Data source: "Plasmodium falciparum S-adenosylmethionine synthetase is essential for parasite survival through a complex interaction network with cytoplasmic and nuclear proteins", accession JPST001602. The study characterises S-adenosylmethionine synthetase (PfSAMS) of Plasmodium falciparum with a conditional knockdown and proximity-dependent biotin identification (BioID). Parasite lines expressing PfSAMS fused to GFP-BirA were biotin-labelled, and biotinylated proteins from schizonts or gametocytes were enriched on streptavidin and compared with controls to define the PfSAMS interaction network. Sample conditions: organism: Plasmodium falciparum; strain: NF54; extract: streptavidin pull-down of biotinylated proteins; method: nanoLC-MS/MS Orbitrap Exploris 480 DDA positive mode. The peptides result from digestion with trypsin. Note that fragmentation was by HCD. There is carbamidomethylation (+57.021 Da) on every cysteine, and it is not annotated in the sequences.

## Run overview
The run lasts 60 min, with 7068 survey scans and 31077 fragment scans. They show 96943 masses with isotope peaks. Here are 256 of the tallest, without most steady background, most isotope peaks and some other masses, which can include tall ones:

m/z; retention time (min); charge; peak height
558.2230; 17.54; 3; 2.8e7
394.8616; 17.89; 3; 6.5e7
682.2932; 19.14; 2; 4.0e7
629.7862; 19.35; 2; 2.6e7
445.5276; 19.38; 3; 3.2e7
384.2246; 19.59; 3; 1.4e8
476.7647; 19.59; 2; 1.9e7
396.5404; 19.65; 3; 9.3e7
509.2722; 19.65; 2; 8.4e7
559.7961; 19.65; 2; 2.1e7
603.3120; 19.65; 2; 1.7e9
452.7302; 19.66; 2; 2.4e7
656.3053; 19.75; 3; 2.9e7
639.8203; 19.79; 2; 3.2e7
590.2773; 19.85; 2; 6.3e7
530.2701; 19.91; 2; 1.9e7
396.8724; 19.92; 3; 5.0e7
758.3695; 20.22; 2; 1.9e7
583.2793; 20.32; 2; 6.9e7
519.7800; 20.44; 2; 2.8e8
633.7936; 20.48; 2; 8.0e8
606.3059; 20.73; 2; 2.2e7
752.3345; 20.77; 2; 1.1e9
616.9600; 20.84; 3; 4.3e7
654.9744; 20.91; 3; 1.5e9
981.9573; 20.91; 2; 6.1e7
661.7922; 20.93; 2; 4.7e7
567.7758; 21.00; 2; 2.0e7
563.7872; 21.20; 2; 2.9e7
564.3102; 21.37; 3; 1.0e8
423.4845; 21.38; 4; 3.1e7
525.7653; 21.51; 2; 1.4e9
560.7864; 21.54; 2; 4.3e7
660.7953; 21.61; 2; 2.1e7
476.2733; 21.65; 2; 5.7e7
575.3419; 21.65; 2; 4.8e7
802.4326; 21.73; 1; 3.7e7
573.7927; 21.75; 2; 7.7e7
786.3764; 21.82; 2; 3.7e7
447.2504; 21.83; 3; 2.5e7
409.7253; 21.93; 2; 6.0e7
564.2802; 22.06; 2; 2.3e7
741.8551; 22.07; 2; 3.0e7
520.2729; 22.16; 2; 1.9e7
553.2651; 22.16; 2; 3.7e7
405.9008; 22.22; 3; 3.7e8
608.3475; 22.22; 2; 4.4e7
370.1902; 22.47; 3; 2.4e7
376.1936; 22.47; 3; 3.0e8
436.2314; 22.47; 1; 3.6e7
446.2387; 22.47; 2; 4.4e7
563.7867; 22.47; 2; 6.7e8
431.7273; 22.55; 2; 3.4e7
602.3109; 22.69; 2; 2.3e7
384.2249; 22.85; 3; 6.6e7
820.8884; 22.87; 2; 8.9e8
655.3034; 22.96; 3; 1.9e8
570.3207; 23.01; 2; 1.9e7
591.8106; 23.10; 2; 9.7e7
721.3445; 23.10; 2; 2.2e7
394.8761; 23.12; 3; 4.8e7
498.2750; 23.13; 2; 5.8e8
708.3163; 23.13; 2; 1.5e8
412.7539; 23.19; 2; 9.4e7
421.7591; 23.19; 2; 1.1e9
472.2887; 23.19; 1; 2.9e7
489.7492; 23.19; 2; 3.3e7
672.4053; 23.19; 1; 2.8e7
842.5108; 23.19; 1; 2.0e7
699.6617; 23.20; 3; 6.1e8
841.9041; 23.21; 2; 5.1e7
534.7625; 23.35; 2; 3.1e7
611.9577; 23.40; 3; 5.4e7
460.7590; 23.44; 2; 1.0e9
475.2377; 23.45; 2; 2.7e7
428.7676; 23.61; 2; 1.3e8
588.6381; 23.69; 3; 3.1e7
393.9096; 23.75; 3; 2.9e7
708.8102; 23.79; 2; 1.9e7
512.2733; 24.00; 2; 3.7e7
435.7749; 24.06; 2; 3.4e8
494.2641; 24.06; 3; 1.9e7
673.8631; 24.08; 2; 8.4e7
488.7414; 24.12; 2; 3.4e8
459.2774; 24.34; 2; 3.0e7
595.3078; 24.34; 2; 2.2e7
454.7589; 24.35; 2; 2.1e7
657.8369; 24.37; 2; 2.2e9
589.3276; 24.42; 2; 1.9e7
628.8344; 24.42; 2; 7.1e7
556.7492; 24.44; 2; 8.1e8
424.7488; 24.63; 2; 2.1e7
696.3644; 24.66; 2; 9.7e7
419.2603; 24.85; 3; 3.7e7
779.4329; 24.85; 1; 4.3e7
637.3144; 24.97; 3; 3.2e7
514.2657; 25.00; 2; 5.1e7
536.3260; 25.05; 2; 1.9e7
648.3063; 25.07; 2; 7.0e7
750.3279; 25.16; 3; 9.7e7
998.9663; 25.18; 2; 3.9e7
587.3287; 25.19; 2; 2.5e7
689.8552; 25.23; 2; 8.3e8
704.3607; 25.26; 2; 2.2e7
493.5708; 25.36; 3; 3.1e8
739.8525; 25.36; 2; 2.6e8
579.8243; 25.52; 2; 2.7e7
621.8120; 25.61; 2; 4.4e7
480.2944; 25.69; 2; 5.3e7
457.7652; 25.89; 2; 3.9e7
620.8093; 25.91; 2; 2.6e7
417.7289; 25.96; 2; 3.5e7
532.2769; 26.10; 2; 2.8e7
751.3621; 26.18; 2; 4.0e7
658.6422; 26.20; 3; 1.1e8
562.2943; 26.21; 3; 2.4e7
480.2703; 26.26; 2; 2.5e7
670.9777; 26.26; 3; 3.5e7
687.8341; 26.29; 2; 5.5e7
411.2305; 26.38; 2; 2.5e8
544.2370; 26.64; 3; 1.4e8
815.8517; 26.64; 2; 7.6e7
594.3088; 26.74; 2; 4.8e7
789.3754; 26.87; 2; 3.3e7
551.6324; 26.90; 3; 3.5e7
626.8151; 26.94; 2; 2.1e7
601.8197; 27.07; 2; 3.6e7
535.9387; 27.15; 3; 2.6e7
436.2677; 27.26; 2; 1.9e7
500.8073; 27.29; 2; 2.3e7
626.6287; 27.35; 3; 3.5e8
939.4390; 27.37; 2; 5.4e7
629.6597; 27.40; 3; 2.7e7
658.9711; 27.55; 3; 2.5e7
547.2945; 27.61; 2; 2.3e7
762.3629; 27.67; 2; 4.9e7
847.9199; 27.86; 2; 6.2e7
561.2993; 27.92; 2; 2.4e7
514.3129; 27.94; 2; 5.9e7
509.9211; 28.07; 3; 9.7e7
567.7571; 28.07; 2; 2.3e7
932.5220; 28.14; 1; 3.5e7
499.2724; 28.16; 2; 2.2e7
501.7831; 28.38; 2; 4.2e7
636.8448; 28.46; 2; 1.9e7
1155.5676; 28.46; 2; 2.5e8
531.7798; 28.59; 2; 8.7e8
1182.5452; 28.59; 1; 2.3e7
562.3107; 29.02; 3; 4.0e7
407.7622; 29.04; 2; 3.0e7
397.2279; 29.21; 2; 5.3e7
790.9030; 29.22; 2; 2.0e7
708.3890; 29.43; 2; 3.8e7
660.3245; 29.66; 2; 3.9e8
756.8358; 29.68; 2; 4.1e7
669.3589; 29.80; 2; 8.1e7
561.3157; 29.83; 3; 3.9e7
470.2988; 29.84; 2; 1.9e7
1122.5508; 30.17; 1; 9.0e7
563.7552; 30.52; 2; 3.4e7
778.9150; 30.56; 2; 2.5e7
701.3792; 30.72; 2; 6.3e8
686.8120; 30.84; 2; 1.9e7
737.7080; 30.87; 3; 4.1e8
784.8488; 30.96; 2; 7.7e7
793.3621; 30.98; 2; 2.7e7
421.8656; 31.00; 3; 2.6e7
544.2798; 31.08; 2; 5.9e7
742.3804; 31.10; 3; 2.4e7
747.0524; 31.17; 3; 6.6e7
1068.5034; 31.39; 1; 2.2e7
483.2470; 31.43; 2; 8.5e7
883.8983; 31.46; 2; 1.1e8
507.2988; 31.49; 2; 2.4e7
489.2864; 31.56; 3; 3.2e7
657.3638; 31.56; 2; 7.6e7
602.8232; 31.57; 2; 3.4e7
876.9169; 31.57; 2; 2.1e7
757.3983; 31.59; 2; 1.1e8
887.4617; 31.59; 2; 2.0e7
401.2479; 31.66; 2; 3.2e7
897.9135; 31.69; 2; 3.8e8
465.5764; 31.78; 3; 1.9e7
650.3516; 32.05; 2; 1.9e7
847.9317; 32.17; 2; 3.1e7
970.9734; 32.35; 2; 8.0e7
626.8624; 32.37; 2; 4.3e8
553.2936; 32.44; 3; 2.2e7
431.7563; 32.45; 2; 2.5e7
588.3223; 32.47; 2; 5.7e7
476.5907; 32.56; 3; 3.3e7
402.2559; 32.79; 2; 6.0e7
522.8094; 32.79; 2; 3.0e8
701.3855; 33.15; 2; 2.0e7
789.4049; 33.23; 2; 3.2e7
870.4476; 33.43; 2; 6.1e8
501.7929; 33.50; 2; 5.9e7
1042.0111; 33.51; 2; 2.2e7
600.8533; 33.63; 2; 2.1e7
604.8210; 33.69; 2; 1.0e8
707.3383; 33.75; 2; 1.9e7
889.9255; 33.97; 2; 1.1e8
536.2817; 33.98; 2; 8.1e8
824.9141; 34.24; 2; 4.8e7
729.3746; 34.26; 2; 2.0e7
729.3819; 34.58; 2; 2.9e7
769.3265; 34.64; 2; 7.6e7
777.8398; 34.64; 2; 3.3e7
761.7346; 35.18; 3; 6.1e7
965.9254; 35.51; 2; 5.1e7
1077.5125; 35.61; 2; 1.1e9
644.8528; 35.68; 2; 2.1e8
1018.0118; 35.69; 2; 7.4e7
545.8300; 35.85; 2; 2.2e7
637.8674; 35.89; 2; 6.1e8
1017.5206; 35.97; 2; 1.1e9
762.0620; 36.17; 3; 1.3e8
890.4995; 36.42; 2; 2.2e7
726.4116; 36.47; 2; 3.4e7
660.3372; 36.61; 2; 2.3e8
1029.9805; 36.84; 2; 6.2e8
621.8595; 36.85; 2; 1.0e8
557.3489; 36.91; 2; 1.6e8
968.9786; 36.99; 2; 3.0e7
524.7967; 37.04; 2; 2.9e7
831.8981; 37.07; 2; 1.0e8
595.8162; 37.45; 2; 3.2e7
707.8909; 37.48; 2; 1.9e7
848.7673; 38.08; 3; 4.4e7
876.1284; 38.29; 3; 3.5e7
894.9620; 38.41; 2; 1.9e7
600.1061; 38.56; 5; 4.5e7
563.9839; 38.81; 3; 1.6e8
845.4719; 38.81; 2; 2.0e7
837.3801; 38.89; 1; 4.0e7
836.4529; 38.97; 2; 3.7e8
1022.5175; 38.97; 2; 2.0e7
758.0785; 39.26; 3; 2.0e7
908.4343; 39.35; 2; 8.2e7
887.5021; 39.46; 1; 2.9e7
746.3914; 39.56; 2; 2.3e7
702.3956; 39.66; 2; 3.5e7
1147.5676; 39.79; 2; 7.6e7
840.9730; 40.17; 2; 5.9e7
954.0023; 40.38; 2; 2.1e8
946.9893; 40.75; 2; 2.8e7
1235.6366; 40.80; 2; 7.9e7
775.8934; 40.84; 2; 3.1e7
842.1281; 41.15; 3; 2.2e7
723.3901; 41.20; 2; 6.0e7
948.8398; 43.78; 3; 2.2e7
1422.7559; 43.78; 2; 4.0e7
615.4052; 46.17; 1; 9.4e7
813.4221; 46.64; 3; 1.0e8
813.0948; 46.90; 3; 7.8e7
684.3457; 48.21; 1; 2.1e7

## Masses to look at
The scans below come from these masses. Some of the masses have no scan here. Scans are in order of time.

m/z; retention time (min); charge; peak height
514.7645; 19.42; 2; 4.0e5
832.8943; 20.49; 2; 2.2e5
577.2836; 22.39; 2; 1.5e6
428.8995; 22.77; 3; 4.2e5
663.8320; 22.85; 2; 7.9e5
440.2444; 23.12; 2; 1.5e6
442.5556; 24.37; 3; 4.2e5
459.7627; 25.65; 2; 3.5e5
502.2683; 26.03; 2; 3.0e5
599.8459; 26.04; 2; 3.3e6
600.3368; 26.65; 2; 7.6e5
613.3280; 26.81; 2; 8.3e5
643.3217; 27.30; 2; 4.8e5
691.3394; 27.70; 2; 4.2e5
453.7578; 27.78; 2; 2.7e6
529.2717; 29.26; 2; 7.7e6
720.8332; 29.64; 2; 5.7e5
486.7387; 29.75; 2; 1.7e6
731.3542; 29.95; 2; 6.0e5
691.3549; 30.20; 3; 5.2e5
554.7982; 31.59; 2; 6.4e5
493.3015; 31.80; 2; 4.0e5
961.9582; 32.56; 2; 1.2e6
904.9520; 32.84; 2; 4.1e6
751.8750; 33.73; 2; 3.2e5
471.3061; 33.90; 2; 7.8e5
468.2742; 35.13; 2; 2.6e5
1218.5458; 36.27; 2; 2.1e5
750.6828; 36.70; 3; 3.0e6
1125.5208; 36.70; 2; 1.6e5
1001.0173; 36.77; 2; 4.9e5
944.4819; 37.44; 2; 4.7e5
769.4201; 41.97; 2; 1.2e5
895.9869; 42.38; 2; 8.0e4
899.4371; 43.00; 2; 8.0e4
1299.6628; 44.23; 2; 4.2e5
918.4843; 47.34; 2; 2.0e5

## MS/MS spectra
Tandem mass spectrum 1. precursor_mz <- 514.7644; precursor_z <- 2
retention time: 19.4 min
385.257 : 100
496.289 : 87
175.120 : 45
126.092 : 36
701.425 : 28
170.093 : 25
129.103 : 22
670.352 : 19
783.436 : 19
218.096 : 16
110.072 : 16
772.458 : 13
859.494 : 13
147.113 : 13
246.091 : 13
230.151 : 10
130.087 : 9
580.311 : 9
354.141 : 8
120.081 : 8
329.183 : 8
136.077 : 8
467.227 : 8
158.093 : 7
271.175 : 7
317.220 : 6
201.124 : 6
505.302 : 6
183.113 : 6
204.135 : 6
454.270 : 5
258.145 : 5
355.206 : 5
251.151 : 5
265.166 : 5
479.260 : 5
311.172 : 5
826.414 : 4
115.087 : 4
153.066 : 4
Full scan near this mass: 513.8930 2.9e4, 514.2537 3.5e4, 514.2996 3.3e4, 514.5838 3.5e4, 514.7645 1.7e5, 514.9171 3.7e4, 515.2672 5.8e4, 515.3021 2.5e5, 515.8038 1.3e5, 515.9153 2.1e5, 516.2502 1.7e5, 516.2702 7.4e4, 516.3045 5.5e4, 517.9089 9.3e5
Ion assignments: 147.113 = y1 | 204.135 = y2 | 317.220 = y3 | 454.270 = y4 | 670.352 = y6 | 783.436 = y7 | 246.091 = b2 | 129.103 = y1-H2O | 130.087 = y1-NH3 | 218.096 = a2 | 110.072 = immonium H
Top hit: NMISEHIGK, 0.99

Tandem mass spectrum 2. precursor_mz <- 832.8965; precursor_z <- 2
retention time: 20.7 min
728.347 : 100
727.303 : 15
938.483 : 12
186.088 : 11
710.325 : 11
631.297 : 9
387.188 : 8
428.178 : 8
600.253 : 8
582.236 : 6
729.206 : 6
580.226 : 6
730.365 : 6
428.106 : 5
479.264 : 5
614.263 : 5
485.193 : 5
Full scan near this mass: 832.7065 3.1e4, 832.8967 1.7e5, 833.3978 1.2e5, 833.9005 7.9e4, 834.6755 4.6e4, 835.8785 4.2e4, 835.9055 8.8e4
Ion assignments: 631.297 = y5 | 728.347 = y6 | 938.483 = y8 | 428.178 = b4 | 727.303 = b7 | 387.188 = y3-H2O | 614.263 = y5-NH3 | 186.088 = int(AN)
Top hit: (ac)-AANEGNQPIPPEEEK, 0.90

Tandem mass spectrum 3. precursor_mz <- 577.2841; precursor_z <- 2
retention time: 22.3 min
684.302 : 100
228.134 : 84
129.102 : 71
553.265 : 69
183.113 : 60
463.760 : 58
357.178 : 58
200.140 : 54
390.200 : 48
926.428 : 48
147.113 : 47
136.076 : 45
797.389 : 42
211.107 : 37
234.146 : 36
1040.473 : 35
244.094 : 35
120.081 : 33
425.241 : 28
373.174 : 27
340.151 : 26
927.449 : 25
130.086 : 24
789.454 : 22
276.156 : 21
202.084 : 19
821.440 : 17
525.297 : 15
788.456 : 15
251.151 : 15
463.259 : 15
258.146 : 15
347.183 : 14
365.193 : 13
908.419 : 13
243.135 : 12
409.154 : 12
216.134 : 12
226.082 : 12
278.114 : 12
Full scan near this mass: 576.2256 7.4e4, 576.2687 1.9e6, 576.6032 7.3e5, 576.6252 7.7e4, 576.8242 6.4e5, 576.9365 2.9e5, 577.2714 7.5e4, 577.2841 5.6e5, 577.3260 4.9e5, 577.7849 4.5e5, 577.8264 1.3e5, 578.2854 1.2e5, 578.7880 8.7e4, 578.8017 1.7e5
Ion assignments: 147.113 = y1 | 276.156 = y2 | 390.200 = y3 | 553.265 = y4 | 684.302 = y5 | 797.389 = y6 | 926.428 = y7 | 1040.473 = y8 | 228.134 = b2 | 357.178 = b3 | 129.102 = y1-H2O | 130.086 = y1-NH3 | 258.146 = y2-H2O | 373.174 = y3-NH3 | 908.419 = y7-H2O | 211.107 = b2-NH3 | 340.151 = b3-NH3 | 200.140 = a2 | 226.082 = int(NE-H2O) | 243.135 = int(EL) | 244.094 = int(NE) | 278.114 = int(YN) | 409.154 = int(MYN) | 136.076 = immonium Y
Top hit: LNELMYNEK, 0.99

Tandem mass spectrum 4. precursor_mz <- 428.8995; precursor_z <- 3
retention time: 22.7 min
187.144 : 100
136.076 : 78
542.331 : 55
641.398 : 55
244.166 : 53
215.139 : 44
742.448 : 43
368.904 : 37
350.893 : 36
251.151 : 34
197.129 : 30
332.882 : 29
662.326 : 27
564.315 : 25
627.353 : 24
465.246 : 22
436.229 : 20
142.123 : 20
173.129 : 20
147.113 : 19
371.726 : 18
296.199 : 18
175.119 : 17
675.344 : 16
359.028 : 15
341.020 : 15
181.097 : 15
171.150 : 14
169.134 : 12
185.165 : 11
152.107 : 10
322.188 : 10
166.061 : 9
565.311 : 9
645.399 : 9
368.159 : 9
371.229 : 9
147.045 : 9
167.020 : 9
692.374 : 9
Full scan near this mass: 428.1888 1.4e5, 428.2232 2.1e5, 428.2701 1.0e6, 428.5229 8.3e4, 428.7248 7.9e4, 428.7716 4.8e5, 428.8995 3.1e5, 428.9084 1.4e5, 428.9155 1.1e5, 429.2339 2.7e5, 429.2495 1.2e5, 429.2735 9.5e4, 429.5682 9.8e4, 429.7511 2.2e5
Ion assignments: 147.113 = y1 | 627.353 = y5 | 215.139 = b2 | 197.129 = b2-H2O | 187.144 = a2 | 368.159 = int(TEH)
Top hit: TIENSITEHIK, 0.90

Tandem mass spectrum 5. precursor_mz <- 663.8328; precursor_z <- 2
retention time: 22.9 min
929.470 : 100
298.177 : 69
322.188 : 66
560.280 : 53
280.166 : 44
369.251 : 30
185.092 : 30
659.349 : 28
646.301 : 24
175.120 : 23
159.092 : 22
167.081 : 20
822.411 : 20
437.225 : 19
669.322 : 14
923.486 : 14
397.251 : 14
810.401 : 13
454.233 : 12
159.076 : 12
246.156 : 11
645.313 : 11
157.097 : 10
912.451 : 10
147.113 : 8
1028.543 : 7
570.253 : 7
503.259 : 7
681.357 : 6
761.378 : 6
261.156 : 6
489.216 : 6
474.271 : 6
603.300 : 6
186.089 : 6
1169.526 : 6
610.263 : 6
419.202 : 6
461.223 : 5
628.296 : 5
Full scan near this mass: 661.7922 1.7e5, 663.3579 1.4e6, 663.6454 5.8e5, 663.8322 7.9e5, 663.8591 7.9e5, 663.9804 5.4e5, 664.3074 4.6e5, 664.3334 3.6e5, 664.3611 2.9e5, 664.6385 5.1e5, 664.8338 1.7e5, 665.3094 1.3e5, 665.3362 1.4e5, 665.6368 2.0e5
Ion assignments: 147.113 = y1 | 454.233 = y4 | 681.357 = y6 | 810.401 = y7 | 923.486 = y8 | 159.076 = b2 | 646.301 = b7 | 628.296 = b7-H2O | 912.451 = b10-H2O
Top hit: TGSGTLENIGSYK, 0.90

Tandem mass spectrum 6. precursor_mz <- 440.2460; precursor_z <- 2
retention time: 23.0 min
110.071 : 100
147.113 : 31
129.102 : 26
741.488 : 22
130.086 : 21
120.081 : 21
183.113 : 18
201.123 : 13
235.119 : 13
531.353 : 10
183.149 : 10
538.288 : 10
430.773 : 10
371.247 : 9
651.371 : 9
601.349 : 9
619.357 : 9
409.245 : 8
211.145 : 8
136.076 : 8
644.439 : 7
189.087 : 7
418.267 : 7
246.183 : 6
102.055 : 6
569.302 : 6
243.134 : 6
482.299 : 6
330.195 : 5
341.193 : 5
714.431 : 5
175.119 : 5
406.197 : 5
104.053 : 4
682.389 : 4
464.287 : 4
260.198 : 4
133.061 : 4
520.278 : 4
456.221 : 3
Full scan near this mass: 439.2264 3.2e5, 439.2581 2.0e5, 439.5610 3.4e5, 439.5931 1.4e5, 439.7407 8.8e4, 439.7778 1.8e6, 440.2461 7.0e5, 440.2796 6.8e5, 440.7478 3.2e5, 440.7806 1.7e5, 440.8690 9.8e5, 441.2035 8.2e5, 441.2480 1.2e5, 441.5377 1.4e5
Ion assignments: 147.113 = y1 | 246.183 = y2 | 409.245 = y3 | 538.288 = y4 | 651.371 = y5 | 129.102 = y1-H2O | 130.086 = y1-NH3 | 520.278 = y4-H2O | 102.055 = a1 | 201.123 = a2 | 406.197 = int(LEY) | 136.076 = immonium Y
Top hit: EVLEYVK, 0.99
Apparently also in the isolation window: HPIISALK/2 at m/z 439.78, with 235.119 = b2 | 260.198 = y2 | 418.267 = y4 | 531.353 = y5 | 619.357 = b6 | 644.439 = y6 | 741.488 = y7

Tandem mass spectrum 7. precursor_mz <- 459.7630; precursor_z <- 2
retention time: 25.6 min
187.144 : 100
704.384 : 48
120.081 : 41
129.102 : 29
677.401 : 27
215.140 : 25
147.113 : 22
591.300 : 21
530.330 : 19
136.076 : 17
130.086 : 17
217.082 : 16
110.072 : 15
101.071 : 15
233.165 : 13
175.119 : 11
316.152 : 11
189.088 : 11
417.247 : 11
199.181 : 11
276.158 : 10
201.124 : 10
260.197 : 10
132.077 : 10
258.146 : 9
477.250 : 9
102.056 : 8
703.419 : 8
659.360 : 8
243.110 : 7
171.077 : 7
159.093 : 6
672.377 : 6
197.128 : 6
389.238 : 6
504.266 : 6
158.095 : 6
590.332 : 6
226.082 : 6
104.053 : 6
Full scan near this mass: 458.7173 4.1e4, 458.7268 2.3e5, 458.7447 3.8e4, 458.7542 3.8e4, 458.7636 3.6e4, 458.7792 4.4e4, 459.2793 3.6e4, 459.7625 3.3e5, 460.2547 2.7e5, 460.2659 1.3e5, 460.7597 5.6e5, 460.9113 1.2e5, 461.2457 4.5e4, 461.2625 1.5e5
Ion assignments: 147.113 = y1 | 276.158 = y2 | 389.238 = y3 | 504.266 = y4 | 591.300 = y5 | 704.384 = y6 | 215.140 = b2 | 129.102 = y1-H2O | 130.086 = y1-NH3 | 258.146 = y2-H2O | 197.128 = b2-H2O | 187.144 = a2 | 201.124 = int(IS) | 316.152 = int(ISD) | 102.056 = immonium E
Top hit: TLISDIEK, 0.99

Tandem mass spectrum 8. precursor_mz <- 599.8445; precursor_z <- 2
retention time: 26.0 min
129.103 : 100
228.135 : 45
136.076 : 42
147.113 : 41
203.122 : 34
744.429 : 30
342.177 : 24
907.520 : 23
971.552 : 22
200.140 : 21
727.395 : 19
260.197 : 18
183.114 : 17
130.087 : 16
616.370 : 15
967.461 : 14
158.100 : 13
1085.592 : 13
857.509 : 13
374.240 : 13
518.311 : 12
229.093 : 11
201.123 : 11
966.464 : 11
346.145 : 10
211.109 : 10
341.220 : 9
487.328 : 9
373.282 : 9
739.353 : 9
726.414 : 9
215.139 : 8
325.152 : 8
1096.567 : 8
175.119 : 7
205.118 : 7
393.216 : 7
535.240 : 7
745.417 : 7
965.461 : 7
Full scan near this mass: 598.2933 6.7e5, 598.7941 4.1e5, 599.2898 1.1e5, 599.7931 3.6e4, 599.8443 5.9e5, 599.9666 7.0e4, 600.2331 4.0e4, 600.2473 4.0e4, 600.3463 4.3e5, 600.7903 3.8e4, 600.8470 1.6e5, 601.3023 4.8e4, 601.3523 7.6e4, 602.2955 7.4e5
Ion assignments: 147.113 = y1 | 260.197 = y2 | 374.240 = y3 | 487.328 = y4 | 616.370 = y5 | 744.429 = y6 | 857.509 = y7 | 971.552 = y8 | 1085.592 = y9 | 228.135 = b2 | 342.177 = b3 | 129.103 = y1-H2O | 130.087 = y1-NH3 | 726.414 = y6-H2O | 727.395 = y6-NH3 | 211.109 = b2-NH3 | 325.152 = b3-NH3 | 200.140 = a2 | 229.093 = int(NN) | 341.220 = int(LNI)
Top hit: INNIQELNIK, 0.99

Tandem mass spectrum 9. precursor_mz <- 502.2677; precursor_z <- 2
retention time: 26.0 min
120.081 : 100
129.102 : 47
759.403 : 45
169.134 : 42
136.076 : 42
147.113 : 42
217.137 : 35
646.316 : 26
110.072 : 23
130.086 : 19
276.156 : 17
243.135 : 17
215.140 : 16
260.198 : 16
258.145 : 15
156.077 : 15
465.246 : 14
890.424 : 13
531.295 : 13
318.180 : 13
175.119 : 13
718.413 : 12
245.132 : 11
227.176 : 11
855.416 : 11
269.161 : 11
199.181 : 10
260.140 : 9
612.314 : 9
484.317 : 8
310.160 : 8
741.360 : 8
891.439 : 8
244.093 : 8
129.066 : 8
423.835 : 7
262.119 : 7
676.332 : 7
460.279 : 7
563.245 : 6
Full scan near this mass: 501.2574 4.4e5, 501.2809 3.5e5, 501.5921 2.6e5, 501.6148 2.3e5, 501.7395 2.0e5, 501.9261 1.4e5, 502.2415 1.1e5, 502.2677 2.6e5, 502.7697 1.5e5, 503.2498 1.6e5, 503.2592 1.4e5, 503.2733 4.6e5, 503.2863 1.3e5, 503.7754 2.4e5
Ion assignments: 175.119 = y1 | 531.295 = y4 | 646.316 = y5 | 759.403 = y6 | 890.424 = y7 | 245.132 = b2 | 217.137 = a2
Top hit: LMIDEINR, 0.85
Apparently also in the isolation window: FNEFFGNK/2 at m/z 501.74, with 147.113 = y1 | 262.119 = b2 | 318.180 = y3 | 465.246 = y4 | 612.314 = y5 | 741.360 = y6

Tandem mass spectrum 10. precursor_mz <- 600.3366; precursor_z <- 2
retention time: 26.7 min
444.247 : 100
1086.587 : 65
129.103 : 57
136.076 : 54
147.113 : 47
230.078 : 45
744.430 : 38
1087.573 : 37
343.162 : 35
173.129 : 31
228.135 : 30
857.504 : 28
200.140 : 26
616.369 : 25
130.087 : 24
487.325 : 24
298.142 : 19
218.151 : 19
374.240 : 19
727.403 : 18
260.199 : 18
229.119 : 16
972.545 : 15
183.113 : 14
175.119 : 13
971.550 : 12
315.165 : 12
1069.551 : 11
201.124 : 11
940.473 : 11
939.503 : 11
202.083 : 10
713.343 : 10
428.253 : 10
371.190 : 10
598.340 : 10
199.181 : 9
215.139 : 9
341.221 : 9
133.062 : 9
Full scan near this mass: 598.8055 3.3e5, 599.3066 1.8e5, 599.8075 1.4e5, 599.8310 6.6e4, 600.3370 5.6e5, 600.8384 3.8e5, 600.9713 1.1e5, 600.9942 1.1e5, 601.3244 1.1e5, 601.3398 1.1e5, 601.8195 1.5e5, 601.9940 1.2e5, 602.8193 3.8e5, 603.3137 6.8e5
Relative to scan 8, this peptide measures about 0.98 Da heavier. Recurring here: scan 8's y1, y2, y3, y4, y5, y6, y7 and y8. Shifted by that mass: scan 8's b2 to 229.119, b3 to 343.162, y9 to 1086.587.
Ion assignments: 147.113 = y1 | 260.199 = y2 | 374.240 = y3 | 487.325 = y4 | 616.369 = y5 | 744.430 = y6 | 857.504 = y7 | 971.550 = y8 | 1086.587 = y9 | 229.119 = b2 | 343.162 = b3 | 713.343 = b6 | 940.473 = b8 | 129.103 = y1-H2O | 130.087 = y1-NH3 | 727.403 = y6-NH3 | 1069.551 = y9-NH3 | 201.124 = a2 | 315.165 = a3 | 200.140 = int(NI-CO) | 202.083 = int(N(deam)N-CO) | 228.135 = int(NI) | 230.078 = int(N(deam)N) | 341.221 = int(LNI)
Top hit: IN(deam)NIQELNIK, 0.75; alternatively INN(deam)IQELNIK, 0.25
Positional isomers that this scan does not fully resolve.

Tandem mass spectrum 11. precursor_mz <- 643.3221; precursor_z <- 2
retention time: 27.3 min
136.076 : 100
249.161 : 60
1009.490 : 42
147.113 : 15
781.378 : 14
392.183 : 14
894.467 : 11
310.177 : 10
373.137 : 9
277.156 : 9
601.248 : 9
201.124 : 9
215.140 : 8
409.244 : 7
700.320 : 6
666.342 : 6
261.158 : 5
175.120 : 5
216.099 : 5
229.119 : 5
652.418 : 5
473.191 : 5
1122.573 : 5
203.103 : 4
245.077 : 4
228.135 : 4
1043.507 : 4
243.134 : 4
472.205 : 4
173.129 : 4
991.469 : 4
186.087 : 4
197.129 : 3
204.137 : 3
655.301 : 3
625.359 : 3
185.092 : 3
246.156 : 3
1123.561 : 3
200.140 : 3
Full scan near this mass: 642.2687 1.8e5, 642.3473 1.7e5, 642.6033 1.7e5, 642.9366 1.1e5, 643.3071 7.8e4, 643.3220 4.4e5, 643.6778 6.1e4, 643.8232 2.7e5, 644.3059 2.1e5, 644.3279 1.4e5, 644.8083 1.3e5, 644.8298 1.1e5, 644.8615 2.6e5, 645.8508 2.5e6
Ion assignments: 147.113 = y1 | 310.177 = y2 | 409.244 = y3 | 666.342 = y5 | 781.378 = y6 | 894.467 = y7 | 1009.490 = y8 | 1122.573 = y9 | 277.156 = b2 | 392.183 = b3 | 991.469 = y8-H2O | 249.161 = a2 | 200.140 = int(QV-CO) | 201.124 = int(LD-CO) | 228.135 = int(QV) | 229.119 = int(LD) | 245.077 = int(DE) | 373.137 = int(DEQ) | 472.205 = int(DEQV) | 473.191 = int(DIDE) | 136.076 = immonium Y
Top hit: YLDIDEQVYK, 0.99

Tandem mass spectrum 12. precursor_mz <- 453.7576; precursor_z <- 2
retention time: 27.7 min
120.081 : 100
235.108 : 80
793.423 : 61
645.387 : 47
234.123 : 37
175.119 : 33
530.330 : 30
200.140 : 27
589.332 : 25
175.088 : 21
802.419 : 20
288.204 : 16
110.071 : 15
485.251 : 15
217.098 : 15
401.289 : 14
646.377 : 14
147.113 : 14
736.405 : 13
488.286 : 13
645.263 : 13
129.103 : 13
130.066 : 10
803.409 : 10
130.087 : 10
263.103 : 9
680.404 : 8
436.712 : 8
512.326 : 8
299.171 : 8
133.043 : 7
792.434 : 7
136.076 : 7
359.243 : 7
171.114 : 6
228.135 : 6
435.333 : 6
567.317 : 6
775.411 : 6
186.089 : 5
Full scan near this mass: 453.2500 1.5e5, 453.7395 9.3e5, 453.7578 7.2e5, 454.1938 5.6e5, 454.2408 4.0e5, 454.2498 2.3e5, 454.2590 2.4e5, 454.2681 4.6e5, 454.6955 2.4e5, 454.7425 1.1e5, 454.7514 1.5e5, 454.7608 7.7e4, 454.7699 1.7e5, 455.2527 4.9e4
Ion assignments: 175.119 = y1 | 359.243 = y3 | 488.286 = y4 | 589.332 = y5 | 736.405 = y6 | 793.423 = y7 | 171.114 = b2 | 775.411 = y7-H2O | 120.081 = immonium F
Top hit: IGFTELAR, 0.99

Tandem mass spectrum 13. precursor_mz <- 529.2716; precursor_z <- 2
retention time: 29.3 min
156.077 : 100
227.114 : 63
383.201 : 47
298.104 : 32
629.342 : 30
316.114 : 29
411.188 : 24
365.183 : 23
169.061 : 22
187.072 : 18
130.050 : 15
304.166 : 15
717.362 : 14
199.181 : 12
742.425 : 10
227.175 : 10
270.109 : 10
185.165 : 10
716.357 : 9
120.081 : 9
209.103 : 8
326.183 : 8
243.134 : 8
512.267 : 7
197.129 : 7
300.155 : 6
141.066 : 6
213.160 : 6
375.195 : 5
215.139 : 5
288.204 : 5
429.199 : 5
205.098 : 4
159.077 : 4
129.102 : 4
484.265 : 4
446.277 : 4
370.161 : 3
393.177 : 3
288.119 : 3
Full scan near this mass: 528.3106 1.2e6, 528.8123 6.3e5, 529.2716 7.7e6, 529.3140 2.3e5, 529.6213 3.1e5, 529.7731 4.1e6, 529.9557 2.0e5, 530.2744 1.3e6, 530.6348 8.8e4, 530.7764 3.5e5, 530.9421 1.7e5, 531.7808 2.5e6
Ion assignments: -
Top hit: unknown

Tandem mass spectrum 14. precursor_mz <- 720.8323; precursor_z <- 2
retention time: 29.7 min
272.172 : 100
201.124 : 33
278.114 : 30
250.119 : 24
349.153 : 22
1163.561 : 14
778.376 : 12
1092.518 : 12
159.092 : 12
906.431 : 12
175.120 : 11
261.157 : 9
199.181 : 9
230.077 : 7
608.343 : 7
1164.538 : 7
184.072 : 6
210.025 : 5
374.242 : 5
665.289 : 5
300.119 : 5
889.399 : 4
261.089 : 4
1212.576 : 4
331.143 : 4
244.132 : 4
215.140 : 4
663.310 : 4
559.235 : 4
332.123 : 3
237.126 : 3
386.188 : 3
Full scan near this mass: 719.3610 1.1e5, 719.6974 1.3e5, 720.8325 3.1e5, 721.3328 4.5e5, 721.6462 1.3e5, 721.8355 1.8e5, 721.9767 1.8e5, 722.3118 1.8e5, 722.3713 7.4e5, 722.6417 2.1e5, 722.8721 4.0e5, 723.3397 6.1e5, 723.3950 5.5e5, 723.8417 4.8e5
Ion assignments: 175.120 = y1 | 272.172 = y2 | 665.289 = y5 | 778.376 = y6 | 906.431 = y7 | 1092.518 = y8 | 1163.561 = y9 | 278.114 = b2 | 349.153 = b3 | 889.399 = y7-NH3 | 261.089 = b2-NH3 | 331.143 = b3-H2O | 332.123 = b3-NH3 | 250.119 = a2 | 159.092 = immonium W
Top hit: NYAWQLYDDPR, 0.99

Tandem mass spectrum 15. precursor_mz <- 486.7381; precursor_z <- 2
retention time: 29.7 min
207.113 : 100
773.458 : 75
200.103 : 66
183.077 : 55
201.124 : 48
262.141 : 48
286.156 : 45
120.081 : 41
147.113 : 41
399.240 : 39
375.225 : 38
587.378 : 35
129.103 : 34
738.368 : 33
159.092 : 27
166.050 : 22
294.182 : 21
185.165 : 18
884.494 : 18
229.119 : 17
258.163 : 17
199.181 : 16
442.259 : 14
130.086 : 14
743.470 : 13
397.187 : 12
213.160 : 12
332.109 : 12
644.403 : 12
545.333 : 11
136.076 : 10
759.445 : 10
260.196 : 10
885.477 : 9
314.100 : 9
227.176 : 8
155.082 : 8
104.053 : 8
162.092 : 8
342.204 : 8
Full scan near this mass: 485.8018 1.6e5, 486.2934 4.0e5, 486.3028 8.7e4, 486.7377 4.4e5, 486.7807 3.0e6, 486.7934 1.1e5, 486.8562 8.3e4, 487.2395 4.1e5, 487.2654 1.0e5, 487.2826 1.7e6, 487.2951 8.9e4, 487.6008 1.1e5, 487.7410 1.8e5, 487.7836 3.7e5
Ion assignments: 147.113 = y1 | 294.182 = y2 | 738.368 = y6 | 129.103 = y1-H2O | 130.086 = y1-NH3 | 207.113 = a2 | 314.100 = int(DDT-H2O) | 332.109 = int(DDT) | 120.081 = immonium F
Top hit: SFDDTLFK, 0.90

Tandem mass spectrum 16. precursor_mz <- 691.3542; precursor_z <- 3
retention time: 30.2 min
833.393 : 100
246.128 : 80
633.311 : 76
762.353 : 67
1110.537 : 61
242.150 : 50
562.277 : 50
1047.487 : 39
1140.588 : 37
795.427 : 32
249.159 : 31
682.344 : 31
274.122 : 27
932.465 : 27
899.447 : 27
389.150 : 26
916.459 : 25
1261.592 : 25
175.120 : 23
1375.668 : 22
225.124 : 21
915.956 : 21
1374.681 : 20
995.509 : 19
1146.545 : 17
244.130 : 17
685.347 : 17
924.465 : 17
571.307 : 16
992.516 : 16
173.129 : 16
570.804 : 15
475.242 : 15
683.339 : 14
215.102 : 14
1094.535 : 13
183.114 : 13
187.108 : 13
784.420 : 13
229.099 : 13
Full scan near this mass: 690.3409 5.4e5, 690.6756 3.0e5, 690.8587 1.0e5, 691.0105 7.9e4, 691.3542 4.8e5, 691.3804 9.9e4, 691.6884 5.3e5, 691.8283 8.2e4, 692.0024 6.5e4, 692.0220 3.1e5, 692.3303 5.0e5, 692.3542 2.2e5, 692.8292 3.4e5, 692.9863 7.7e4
Ion assignments: 175.120 = y1 | 475.242 = y3 | 562.277 = y4 | 633.311 = y5 | 762.353 = y6 | 833.393 = y7 | 932.465 = y8 | 1047.487 = y9 | 1146.545 = y10 | 1261.592 = y11 | 1374.681 = y12 | 915.956 = y17^2+ | 242.150 = b2 | 1140.588 = b11 | 570.804 = b11^2+ | 225.124 = b2-NH3 | 685.347 = precursor-H2O^3+ | 187.108 = int(VD-CO) | 215.102 = int(VD) | 244.130 = int(DK) | 274.122 = int(SW) | 571.307 = b11^2+ isotope | 916.459 = y17^2+ isotope
Top hit: LQGGVDKLDVDVAEASWNR, 0.99

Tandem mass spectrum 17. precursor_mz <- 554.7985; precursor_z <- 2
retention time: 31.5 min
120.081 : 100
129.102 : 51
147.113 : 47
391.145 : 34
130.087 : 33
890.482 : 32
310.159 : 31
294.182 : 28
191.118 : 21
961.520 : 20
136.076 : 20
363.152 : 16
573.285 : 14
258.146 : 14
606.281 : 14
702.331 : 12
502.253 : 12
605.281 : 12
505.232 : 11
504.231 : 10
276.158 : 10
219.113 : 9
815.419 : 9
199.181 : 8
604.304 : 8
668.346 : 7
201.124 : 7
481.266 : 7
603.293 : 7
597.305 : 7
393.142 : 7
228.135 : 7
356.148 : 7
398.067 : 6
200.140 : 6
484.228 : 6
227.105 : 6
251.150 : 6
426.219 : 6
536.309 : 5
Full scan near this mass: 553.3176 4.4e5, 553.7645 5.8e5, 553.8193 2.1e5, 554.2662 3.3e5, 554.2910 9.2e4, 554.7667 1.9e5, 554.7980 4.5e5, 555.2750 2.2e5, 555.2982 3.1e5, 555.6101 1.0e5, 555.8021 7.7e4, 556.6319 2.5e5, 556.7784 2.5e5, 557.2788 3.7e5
Ion assignments: 147.113 = y1 | 294.182 = y2 | 536.309 = y4 | 890.482 = y5 | 961.520 = y6 | 481.266 = y6^2+ | 219.113 = b2 | 573.285 = b3 | 702.331 = b4 | 815.419 = b5 | 129.102 = y1-H2O | 130.087 = y1-NH3 | 191.118 = a2 | 426.219 = int(AK(bio)) | 597.305 = int(K(bio)EI) | 668.346 = int(AK(bio)EI) | 120.081 = immonium F
Top hit: FAK(bio)EIFK, 0.90

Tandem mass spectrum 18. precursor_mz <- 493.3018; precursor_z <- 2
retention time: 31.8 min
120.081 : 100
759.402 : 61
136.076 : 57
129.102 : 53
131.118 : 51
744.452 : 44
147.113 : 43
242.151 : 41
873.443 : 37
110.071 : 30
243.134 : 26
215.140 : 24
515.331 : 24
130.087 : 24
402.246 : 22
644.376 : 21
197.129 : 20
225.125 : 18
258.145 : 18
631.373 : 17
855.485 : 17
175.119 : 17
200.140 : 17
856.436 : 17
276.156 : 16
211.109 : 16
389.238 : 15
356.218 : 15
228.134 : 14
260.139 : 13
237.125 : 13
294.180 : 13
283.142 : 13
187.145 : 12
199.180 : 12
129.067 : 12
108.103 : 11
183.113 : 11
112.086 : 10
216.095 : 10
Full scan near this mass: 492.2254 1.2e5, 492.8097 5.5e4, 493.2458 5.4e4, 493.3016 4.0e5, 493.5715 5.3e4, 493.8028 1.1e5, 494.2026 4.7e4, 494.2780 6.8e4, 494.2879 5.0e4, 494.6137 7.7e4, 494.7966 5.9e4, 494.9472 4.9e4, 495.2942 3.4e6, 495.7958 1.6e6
Ion assignments: 147.113 = y1 | 276.156 = y2 | 389.238 = y3 | 631.373 = y5 | 744.452 = y6 | 242.151 = b2 | 129.102 = y1-H2O | 130.087 = y1-NH3 | 258.145 = y2-H2O | 855.485 = y7-NH3 | 225.125 = b2-NH3 | 356.218 = int(LEI)
Top hit: LQLEILEK, 0.98

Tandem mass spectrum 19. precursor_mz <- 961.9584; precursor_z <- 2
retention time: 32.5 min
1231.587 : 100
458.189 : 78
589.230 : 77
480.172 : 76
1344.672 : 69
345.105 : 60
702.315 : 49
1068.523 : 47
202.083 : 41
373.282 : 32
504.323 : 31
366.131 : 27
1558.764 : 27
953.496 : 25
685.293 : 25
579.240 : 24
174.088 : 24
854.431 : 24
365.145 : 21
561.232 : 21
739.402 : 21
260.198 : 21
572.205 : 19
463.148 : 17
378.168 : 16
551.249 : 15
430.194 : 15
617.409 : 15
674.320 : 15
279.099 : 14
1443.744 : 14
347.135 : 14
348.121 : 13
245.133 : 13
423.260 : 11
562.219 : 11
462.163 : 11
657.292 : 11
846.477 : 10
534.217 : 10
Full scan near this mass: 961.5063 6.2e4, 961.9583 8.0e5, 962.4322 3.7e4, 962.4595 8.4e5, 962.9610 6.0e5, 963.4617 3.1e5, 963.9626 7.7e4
Ion assignments: 260.198 = y2 | 423.260 = y3 | 739.402 = y6 | 854.431 = y7 | 953.496 = y8 | 1068.523 = y9 | 1231.587 = y10 | 1344.672 = y11 | 1443.744 = y12 | 1558.764 = y13 | 202.083 = b2 | 365.145 = b3 | 480.172 = b4 | 579.240 = b5 | 347.135 = b3-H2O | 348.121 = b3-NH3 | 462.163 = b4-H2O | 463.148 = b4-NH3 | 561.232 = b5-H2O | 562.219 = b5-NH3 | 674.320 = b6-H2O | 174.088 = a2 | 551.249 = a5 | 279.099 = int(YD) | 366.131 = int(SYD) | 378.168 = int(YDV) | 430.194 = int(VDTN)
Top hit: NSYDVIYDVDTNTYIK, 0.99

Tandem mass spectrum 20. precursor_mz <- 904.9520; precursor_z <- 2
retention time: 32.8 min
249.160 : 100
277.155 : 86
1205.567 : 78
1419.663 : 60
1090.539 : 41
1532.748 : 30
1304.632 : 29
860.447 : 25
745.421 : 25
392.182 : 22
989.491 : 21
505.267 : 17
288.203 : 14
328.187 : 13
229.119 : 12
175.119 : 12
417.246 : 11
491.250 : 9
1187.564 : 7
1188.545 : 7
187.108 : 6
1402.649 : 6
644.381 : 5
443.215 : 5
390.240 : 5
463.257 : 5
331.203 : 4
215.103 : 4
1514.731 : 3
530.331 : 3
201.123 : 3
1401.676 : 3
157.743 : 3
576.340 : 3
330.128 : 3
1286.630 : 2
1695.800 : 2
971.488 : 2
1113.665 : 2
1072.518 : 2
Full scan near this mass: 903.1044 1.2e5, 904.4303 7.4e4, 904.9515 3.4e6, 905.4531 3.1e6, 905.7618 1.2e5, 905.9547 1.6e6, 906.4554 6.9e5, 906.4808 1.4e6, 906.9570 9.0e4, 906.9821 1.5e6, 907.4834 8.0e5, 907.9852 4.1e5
Ion assignments: 175.119 = y1 | 288.203 = y2 | 417.246 = y3 | 530.331 = y4 | 745.421 = y6 | 860.447 = y7 | 989.491 = y8 | 1090.539 = y9 | 1205.567 = y10 | 1304.632 = y11 | 1419.663 = y12 | 1532.748 = y13 | 1695.800 = y14 | 277.155 = b2 | 390.240 = b3 | 505.267 = b4 | 971.488 = y8-H2O | 1187.564 = y10-H2O | 1188.545 = y10-NH3 | 1286.630 = y11-H2O | 1514.731 = y13-H2O | 249.160 = a2 | 187.108 = int(DV-CO) | 201.123 = int(ID-CO) | 215.103 = int(DV) | 229.119 = int(ID) | 328.187 = int(IDV) | 330.128 = int(DVD) | 392.182 = int(YID) | 443.215 = int(IDVD) | 491.250 = int(YIDV)
Top hit: IYIDVDTEDTNIELR, 0.99

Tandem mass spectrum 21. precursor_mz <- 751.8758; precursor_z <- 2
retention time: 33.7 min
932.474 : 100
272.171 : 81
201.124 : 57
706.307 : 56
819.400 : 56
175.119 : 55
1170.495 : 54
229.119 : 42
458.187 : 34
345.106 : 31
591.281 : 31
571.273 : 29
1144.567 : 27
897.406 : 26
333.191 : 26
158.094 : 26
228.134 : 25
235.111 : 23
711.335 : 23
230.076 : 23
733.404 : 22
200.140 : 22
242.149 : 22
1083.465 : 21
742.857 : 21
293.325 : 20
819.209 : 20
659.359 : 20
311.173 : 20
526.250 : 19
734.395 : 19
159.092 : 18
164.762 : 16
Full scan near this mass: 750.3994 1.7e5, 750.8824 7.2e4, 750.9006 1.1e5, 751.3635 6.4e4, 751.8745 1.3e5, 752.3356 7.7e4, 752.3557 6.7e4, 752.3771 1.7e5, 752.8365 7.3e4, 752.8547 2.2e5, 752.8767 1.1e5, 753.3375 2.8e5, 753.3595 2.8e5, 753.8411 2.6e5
Ion assignments: 333.191 = y2 | 591.281 = y4 | 706.307 = y5 | 819.400 = y6 | 932.474 = y7 | 229.119 = b2 | 458.187 = b4 | 571.273 = b5 | 201.124 = a2 | 742.857 = precursor-H2O^2+ | 200.140 = int(NI-CO) | 228.134 = int(NI) | 230.076 = int(DN) | 345.106 = int(DDN) | 159.092 = immonium W
Top hit: IDDNIILDEEWK, 0.99

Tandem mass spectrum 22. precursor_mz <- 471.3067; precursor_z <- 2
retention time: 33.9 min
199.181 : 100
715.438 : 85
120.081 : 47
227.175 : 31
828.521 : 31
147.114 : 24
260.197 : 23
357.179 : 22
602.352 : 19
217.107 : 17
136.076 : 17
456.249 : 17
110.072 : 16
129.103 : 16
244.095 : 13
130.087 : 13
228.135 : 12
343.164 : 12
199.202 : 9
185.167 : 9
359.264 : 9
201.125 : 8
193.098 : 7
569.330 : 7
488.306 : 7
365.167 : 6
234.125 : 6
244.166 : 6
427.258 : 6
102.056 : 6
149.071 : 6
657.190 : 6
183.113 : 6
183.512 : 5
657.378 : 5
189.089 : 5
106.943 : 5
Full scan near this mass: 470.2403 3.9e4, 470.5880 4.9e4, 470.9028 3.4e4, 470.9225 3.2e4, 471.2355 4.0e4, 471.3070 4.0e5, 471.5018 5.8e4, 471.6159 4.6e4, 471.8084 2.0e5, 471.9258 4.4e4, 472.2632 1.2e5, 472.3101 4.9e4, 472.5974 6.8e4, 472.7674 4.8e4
Ion assignments: 147.114 = y1 | 260.197 = y2 | 488.306 = y4 | 602.352 = y5 | 715.438 = y6 | 828.521 = y7 | 227.175 = b2 | 569.330 = b5 | 129.103 = y1-H2O | 130.087 = y1-NH3 | 199.181 = a2 | 228.135 = int(LN) | 343.164 = int(LND) | 456.249 = int(LLND)
Top hit: ILLNDLIK, 0.25; alternatively LLLNDLLK, 0.25; alternatively LILNDLIK, 0.25; alternatively LLINDIIK, 0.25
These differ only by I and L, which have the same mass.

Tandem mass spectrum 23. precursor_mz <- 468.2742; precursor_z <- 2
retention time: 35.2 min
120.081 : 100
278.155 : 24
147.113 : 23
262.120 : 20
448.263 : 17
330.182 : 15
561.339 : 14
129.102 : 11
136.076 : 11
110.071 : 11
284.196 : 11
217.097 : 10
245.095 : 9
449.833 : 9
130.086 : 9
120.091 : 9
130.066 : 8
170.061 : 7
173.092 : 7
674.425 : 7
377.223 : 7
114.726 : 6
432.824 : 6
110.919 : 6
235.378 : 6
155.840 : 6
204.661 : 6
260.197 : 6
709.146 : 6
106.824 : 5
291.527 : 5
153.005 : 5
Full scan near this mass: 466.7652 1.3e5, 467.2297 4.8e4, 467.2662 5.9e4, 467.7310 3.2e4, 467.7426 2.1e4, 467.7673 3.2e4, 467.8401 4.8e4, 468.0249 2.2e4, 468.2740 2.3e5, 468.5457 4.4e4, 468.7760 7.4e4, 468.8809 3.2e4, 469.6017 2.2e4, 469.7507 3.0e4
Ion assignments: 147.113 = y1 | 278.155 = y2 | 377.223 = y3 | 448.263 = y4 | 561.339 = y5 | 674.425 = y6 | 262.120 = b2 | 129.102 = y1-H2O | 130.086 = y1-NH3 | 245.095 = b2-NH3 | 284.196 = int(IAV) | 120.081 = immonium F
Top hit: FNIIAVMK, 0.99

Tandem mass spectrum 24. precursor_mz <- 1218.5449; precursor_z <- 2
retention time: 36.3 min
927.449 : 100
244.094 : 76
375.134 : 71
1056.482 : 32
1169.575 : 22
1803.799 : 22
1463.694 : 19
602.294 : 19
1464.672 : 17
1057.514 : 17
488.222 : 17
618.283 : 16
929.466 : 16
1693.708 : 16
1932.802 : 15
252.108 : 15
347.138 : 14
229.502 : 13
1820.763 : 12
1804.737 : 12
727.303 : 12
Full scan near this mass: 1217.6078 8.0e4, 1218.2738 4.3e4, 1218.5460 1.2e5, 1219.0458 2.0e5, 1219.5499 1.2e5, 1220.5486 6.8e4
Ion assignments: 602.294 = y4 | 927.449 = y7 | 1056.482 = y8 | 1169.575 = y9 | 1463.694 = y11 | 244.094 = b2 | 375.134 = b3 | 488.222 = b4 | 1803.799 = y14-NH3 | 727.303 = b6-NH3 | 347.138 = a3 | 618.283 = int(PLDEY)
Top hit: NEMIQQNDYMLEPLDEYYK, 0.90

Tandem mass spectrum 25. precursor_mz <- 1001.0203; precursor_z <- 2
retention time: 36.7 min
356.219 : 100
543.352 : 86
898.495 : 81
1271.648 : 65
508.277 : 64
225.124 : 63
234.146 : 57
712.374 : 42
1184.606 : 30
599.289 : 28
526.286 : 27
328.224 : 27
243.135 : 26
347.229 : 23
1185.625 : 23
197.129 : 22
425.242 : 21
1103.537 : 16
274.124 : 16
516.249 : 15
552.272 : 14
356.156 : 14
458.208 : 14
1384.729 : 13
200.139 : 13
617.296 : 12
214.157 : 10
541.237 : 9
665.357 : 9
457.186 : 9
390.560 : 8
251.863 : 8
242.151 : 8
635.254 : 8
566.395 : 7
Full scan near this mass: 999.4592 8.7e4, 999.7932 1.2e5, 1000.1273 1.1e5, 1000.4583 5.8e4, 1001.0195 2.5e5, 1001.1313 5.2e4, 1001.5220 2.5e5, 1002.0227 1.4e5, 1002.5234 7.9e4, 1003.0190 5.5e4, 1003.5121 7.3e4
Ion assignments: 234.146 = y2 | 347.229 = y3 | 543.352 = y5 | 898.495 = y8 | 1184.606 = y11 | 1271.648 = y12 | 1384.729 = y13 | 243.135 = b2 | 356.219 = b3 | 516.249 = b4 | 617.296 = b5 | 1103.537 = b10 | 225.124 = b2-H2O | 599.289 = b5-H2O | 712.374 = b6-H2O | 328.224 = a3 | 197.129 = int(PV) | 274.124 = int(IC)
Top hit: (ac)-SIICTISGQTPEEPVISK, 0.99

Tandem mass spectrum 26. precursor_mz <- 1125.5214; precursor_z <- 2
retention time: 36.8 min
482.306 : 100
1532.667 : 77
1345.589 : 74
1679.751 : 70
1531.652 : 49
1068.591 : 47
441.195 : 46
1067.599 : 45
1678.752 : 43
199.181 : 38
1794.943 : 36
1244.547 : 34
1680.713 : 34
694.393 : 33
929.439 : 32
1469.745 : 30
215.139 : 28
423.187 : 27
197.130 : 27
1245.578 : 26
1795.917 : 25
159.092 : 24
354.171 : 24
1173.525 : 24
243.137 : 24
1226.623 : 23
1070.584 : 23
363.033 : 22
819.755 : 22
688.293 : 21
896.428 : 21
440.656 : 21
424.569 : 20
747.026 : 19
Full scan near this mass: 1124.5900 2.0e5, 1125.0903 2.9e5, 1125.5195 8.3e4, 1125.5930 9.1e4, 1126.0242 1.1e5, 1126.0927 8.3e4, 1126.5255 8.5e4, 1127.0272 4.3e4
Ion assignments: 929.439 = y7 | 1173.525 = y9 | 1244.547 = y10 | 1345.589 = y11 | 1531.652 = y12 | 1678.752 = y13 | 896.428 = y14^2+ | 243.137 = b2 | 354.171 = b3-H2O | 441.195 = b4-H2O | 215.139 = a2 | 159.092 = immonium W | 1532.667 = y12 isotope | 1679.751 = y13 isotope
Top hit: EIESLFWTAEDYNFDKDK, 0.90

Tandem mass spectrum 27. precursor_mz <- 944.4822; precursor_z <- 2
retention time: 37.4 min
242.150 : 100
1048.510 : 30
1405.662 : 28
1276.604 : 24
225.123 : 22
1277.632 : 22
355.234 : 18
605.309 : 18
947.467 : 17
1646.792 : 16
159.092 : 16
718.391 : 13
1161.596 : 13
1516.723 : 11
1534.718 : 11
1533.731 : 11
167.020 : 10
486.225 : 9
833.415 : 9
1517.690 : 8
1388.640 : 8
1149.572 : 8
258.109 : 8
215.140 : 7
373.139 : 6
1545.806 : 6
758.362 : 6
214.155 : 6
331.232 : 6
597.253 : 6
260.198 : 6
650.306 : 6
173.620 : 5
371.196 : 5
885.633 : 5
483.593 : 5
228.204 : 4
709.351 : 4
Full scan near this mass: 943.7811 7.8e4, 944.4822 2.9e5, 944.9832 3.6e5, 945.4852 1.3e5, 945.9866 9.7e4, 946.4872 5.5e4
Ion assignments: 260.198 = y2 | 331.232 = y3 | 605.309 = y5 | 718.391 = y6 | 833.415 = y7 | 947.467 = y8 | 1048.510 = y9 | 1161.596 = y10 | 1276.604 = y11 | 1405.662 = y12 | 1533.731 = y13 | 1646.792 = y14 | 242.150 = b2 | 355.234 = b3 | 1388.640 = y12-NH3 | 758.362 = y13-H2O^2+ | 225.123 = b2-NH3 | 709.351 = b6-H2O | 214.155 = a2 | 215.140 = int(LT) | 258.109 = int(QE) | 371.196 = int(LQE)
Top hit: LQLQEDLTNDICNALK, 0.99

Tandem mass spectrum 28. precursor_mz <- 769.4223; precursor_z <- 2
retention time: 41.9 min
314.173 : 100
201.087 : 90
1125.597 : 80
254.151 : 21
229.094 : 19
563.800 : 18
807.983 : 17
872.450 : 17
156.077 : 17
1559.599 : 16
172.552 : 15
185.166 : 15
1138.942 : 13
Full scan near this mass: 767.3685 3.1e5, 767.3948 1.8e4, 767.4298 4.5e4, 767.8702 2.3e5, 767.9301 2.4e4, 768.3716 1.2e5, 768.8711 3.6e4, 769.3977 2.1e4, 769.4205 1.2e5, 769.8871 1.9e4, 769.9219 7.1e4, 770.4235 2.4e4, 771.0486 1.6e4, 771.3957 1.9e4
Ion assignments: 156.077 = y1 | 872.450 = y7 | 1125.597 = y10 | 201.087 = b2 | 314.173 = b3 | 254.151 = int(VPG)
Top hit: AEIVPGVLFIDEVH, 0.90

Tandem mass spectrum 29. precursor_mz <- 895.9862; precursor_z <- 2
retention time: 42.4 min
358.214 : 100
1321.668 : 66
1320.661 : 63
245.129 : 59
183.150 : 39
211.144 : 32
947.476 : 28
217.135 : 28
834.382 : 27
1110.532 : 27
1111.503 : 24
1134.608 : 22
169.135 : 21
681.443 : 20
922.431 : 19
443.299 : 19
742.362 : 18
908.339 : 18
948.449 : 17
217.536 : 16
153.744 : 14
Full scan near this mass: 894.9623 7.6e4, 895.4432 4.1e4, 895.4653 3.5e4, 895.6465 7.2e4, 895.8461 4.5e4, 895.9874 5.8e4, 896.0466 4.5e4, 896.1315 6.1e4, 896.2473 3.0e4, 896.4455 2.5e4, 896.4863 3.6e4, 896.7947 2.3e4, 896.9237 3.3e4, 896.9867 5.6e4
Ion assignments: 834.382 = y7 | 947.476 = y8 | 1110.532 = y9 | 1320.661 = y11 | 211.144 = b2 | 358.214 = b3 | 681.443 = b6 | 183.150 = a2 | 217.135 = int(PF-CO) | 245.129 = int(PF) | 1321.668 = y11 isotope
Top hit: IPFLPLYITTCNNPK, 0.90

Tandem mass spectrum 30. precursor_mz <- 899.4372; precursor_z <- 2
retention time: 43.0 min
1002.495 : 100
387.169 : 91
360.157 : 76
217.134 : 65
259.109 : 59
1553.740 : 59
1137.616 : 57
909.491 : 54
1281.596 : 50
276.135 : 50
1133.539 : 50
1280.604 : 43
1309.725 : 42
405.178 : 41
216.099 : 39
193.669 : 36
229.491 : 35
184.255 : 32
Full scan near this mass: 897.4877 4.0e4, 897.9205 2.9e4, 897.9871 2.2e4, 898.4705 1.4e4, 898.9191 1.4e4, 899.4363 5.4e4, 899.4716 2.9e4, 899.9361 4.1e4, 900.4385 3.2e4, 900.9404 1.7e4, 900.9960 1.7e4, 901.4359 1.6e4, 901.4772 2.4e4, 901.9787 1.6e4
Ion assignments: 1002.495 = y9 | 1133.539 = y10 | 1280.604 = y11 | 405.178 = b3 | 259.109 = b2-H2O | 387.169 = b3-H2O | 1281.596 = y11 isotope
Top hit: EFQLFMPDVNIMADK, 0.90

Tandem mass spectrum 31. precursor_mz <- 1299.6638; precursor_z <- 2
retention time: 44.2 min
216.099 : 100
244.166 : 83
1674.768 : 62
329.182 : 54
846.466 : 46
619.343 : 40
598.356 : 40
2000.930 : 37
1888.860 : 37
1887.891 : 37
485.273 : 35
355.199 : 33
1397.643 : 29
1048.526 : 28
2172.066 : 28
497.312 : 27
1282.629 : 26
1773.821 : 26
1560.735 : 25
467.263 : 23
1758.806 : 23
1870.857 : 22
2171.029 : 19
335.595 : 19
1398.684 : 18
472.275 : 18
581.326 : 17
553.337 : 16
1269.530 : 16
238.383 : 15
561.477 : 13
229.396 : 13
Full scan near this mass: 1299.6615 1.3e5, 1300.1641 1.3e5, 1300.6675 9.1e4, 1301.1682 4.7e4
Ion assignments: 244.166 = y2 | 472.275 = y4 | 619.343 = y5 | 846.466 = y8 | 1048.526 = y10 | 1282.629 = y12 | 1397.643 = y13 | 1560.735 = y14 | 1674.768 = y15 | 1773.821 = y16 | 1887.891 = y17 | 2000.930 = y18 | 2171.029 = y20 | 216.099 = b2 | 329.182 = b3 | 485.273 = b5 | 598.356 = b6 | 355.199 = y3-H2O | 1870.857 = y17-NH3 | 467.263 = b5-H2O | 581.326 = b6-NH3
Top hit: TNIVGILNVNYDSFSDGGIFVEPK, 0.99

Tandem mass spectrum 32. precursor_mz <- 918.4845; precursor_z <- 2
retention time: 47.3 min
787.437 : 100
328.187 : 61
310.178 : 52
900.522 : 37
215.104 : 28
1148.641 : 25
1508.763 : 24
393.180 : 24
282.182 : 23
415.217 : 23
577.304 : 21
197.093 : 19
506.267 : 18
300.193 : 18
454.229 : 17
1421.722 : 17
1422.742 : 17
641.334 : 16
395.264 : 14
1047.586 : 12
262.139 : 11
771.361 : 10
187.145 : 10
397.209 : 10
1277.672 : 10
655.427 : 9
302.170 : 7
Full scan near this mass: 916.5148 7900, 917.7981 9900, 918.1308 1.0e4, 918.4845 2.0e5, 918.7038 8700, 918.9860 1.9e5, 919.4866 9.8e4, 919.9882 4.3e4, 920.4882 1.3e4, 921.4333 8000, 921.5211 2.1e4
Ion assignments: 262.139 = y2 | 393.180 = y3 | 506.267 = y4 | 577.304 = y5 | 787.437 = y7 | 900.522 = y8 | 1047.586 = y9 | 1148.641 = y10 | 1277.672 = y11 | 1421.722 = y13 | 1508.763 = y14 | 215.104 = b2 | 328.187 = b3 | 415.217 = b4 | 197.093 = b2-H2O | 310.178 = b3-H2O | 397.209 = b4-H2O | 454.229 = b5-H2O | 771.361 = b8-H2O | 300.193 = a3 | 282.182 = int(PLA) | 302.170 = int(TIS) | 395.264 = int(LPLA) | 641.334 = int(PLALMD)
Top hit: (ac)-ATISGSETFLPLALMDK, 0.99

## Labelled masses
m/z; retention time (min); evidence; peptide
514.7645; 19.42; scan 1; NMISEHIGK
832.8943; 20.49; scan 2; (ac)-AANEGNQPIPPEEEK
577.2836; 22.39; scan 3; LNELMYNEK
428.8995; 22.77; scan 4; TIENSITEHIK
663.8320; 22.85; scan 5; TGSGTLENIGSYK
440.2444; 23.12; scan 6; EVLEYVK
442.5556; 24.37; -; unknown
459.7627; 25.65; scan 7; TLISDIEK
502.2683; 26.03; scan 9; LMIDEINR
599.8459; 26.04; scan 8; INNIQELNIK
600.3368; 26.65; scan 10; IN(deam)NIQELNIK (site uncertain)
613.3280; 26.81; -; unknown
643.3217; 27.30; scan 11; YLDIDEQVYK
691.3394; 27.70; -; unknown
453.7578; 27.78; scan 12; IGFTELAR
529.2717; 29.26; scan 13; unknown
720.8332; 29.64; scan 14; NYAWQLYDDPR
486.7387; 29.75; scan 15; SFDDTLFK
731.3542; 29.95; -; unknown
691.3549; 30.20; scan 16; LQGGVDKLDVDVAEASWNR
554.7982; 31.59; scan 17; FAK(bio)EIFK
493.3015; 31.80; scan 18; LQLEILEK
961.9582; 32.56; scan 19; NSYDVIYDVDTNTYIK
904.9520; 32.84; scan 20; IYIDVDTEDTNIELR
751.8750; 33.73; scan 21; IDDNIILDEEWK
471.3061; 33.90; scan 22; ILLNDLIK (I or L uncertain)
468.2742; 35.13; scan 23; FNIIAVMK
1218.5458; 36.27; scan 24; NEMIQQNDYMLEPLDEYYK
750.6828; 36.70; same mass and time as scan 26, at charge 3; EIESLFWTAEDYNFDKDK
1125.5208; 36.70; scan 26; EIESLFWTAEDYNFDKDK
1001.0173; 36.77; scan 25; (ac)-SIICTISGQTPEEPVISK
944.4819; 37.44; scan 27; LQLQEDLTNDICNALK
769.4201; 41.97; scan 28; AEIVPGVLFIDEVH
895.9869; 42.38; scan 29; IPFLPLYITTCNNPK
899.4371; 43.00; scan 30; EFQLFMPDVNIMADK
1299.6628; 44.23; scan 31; TNIVGILNVNYDSFSDGGIFVEPK
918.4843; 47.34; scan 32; (ac)-ATISGSETFLPLALMDK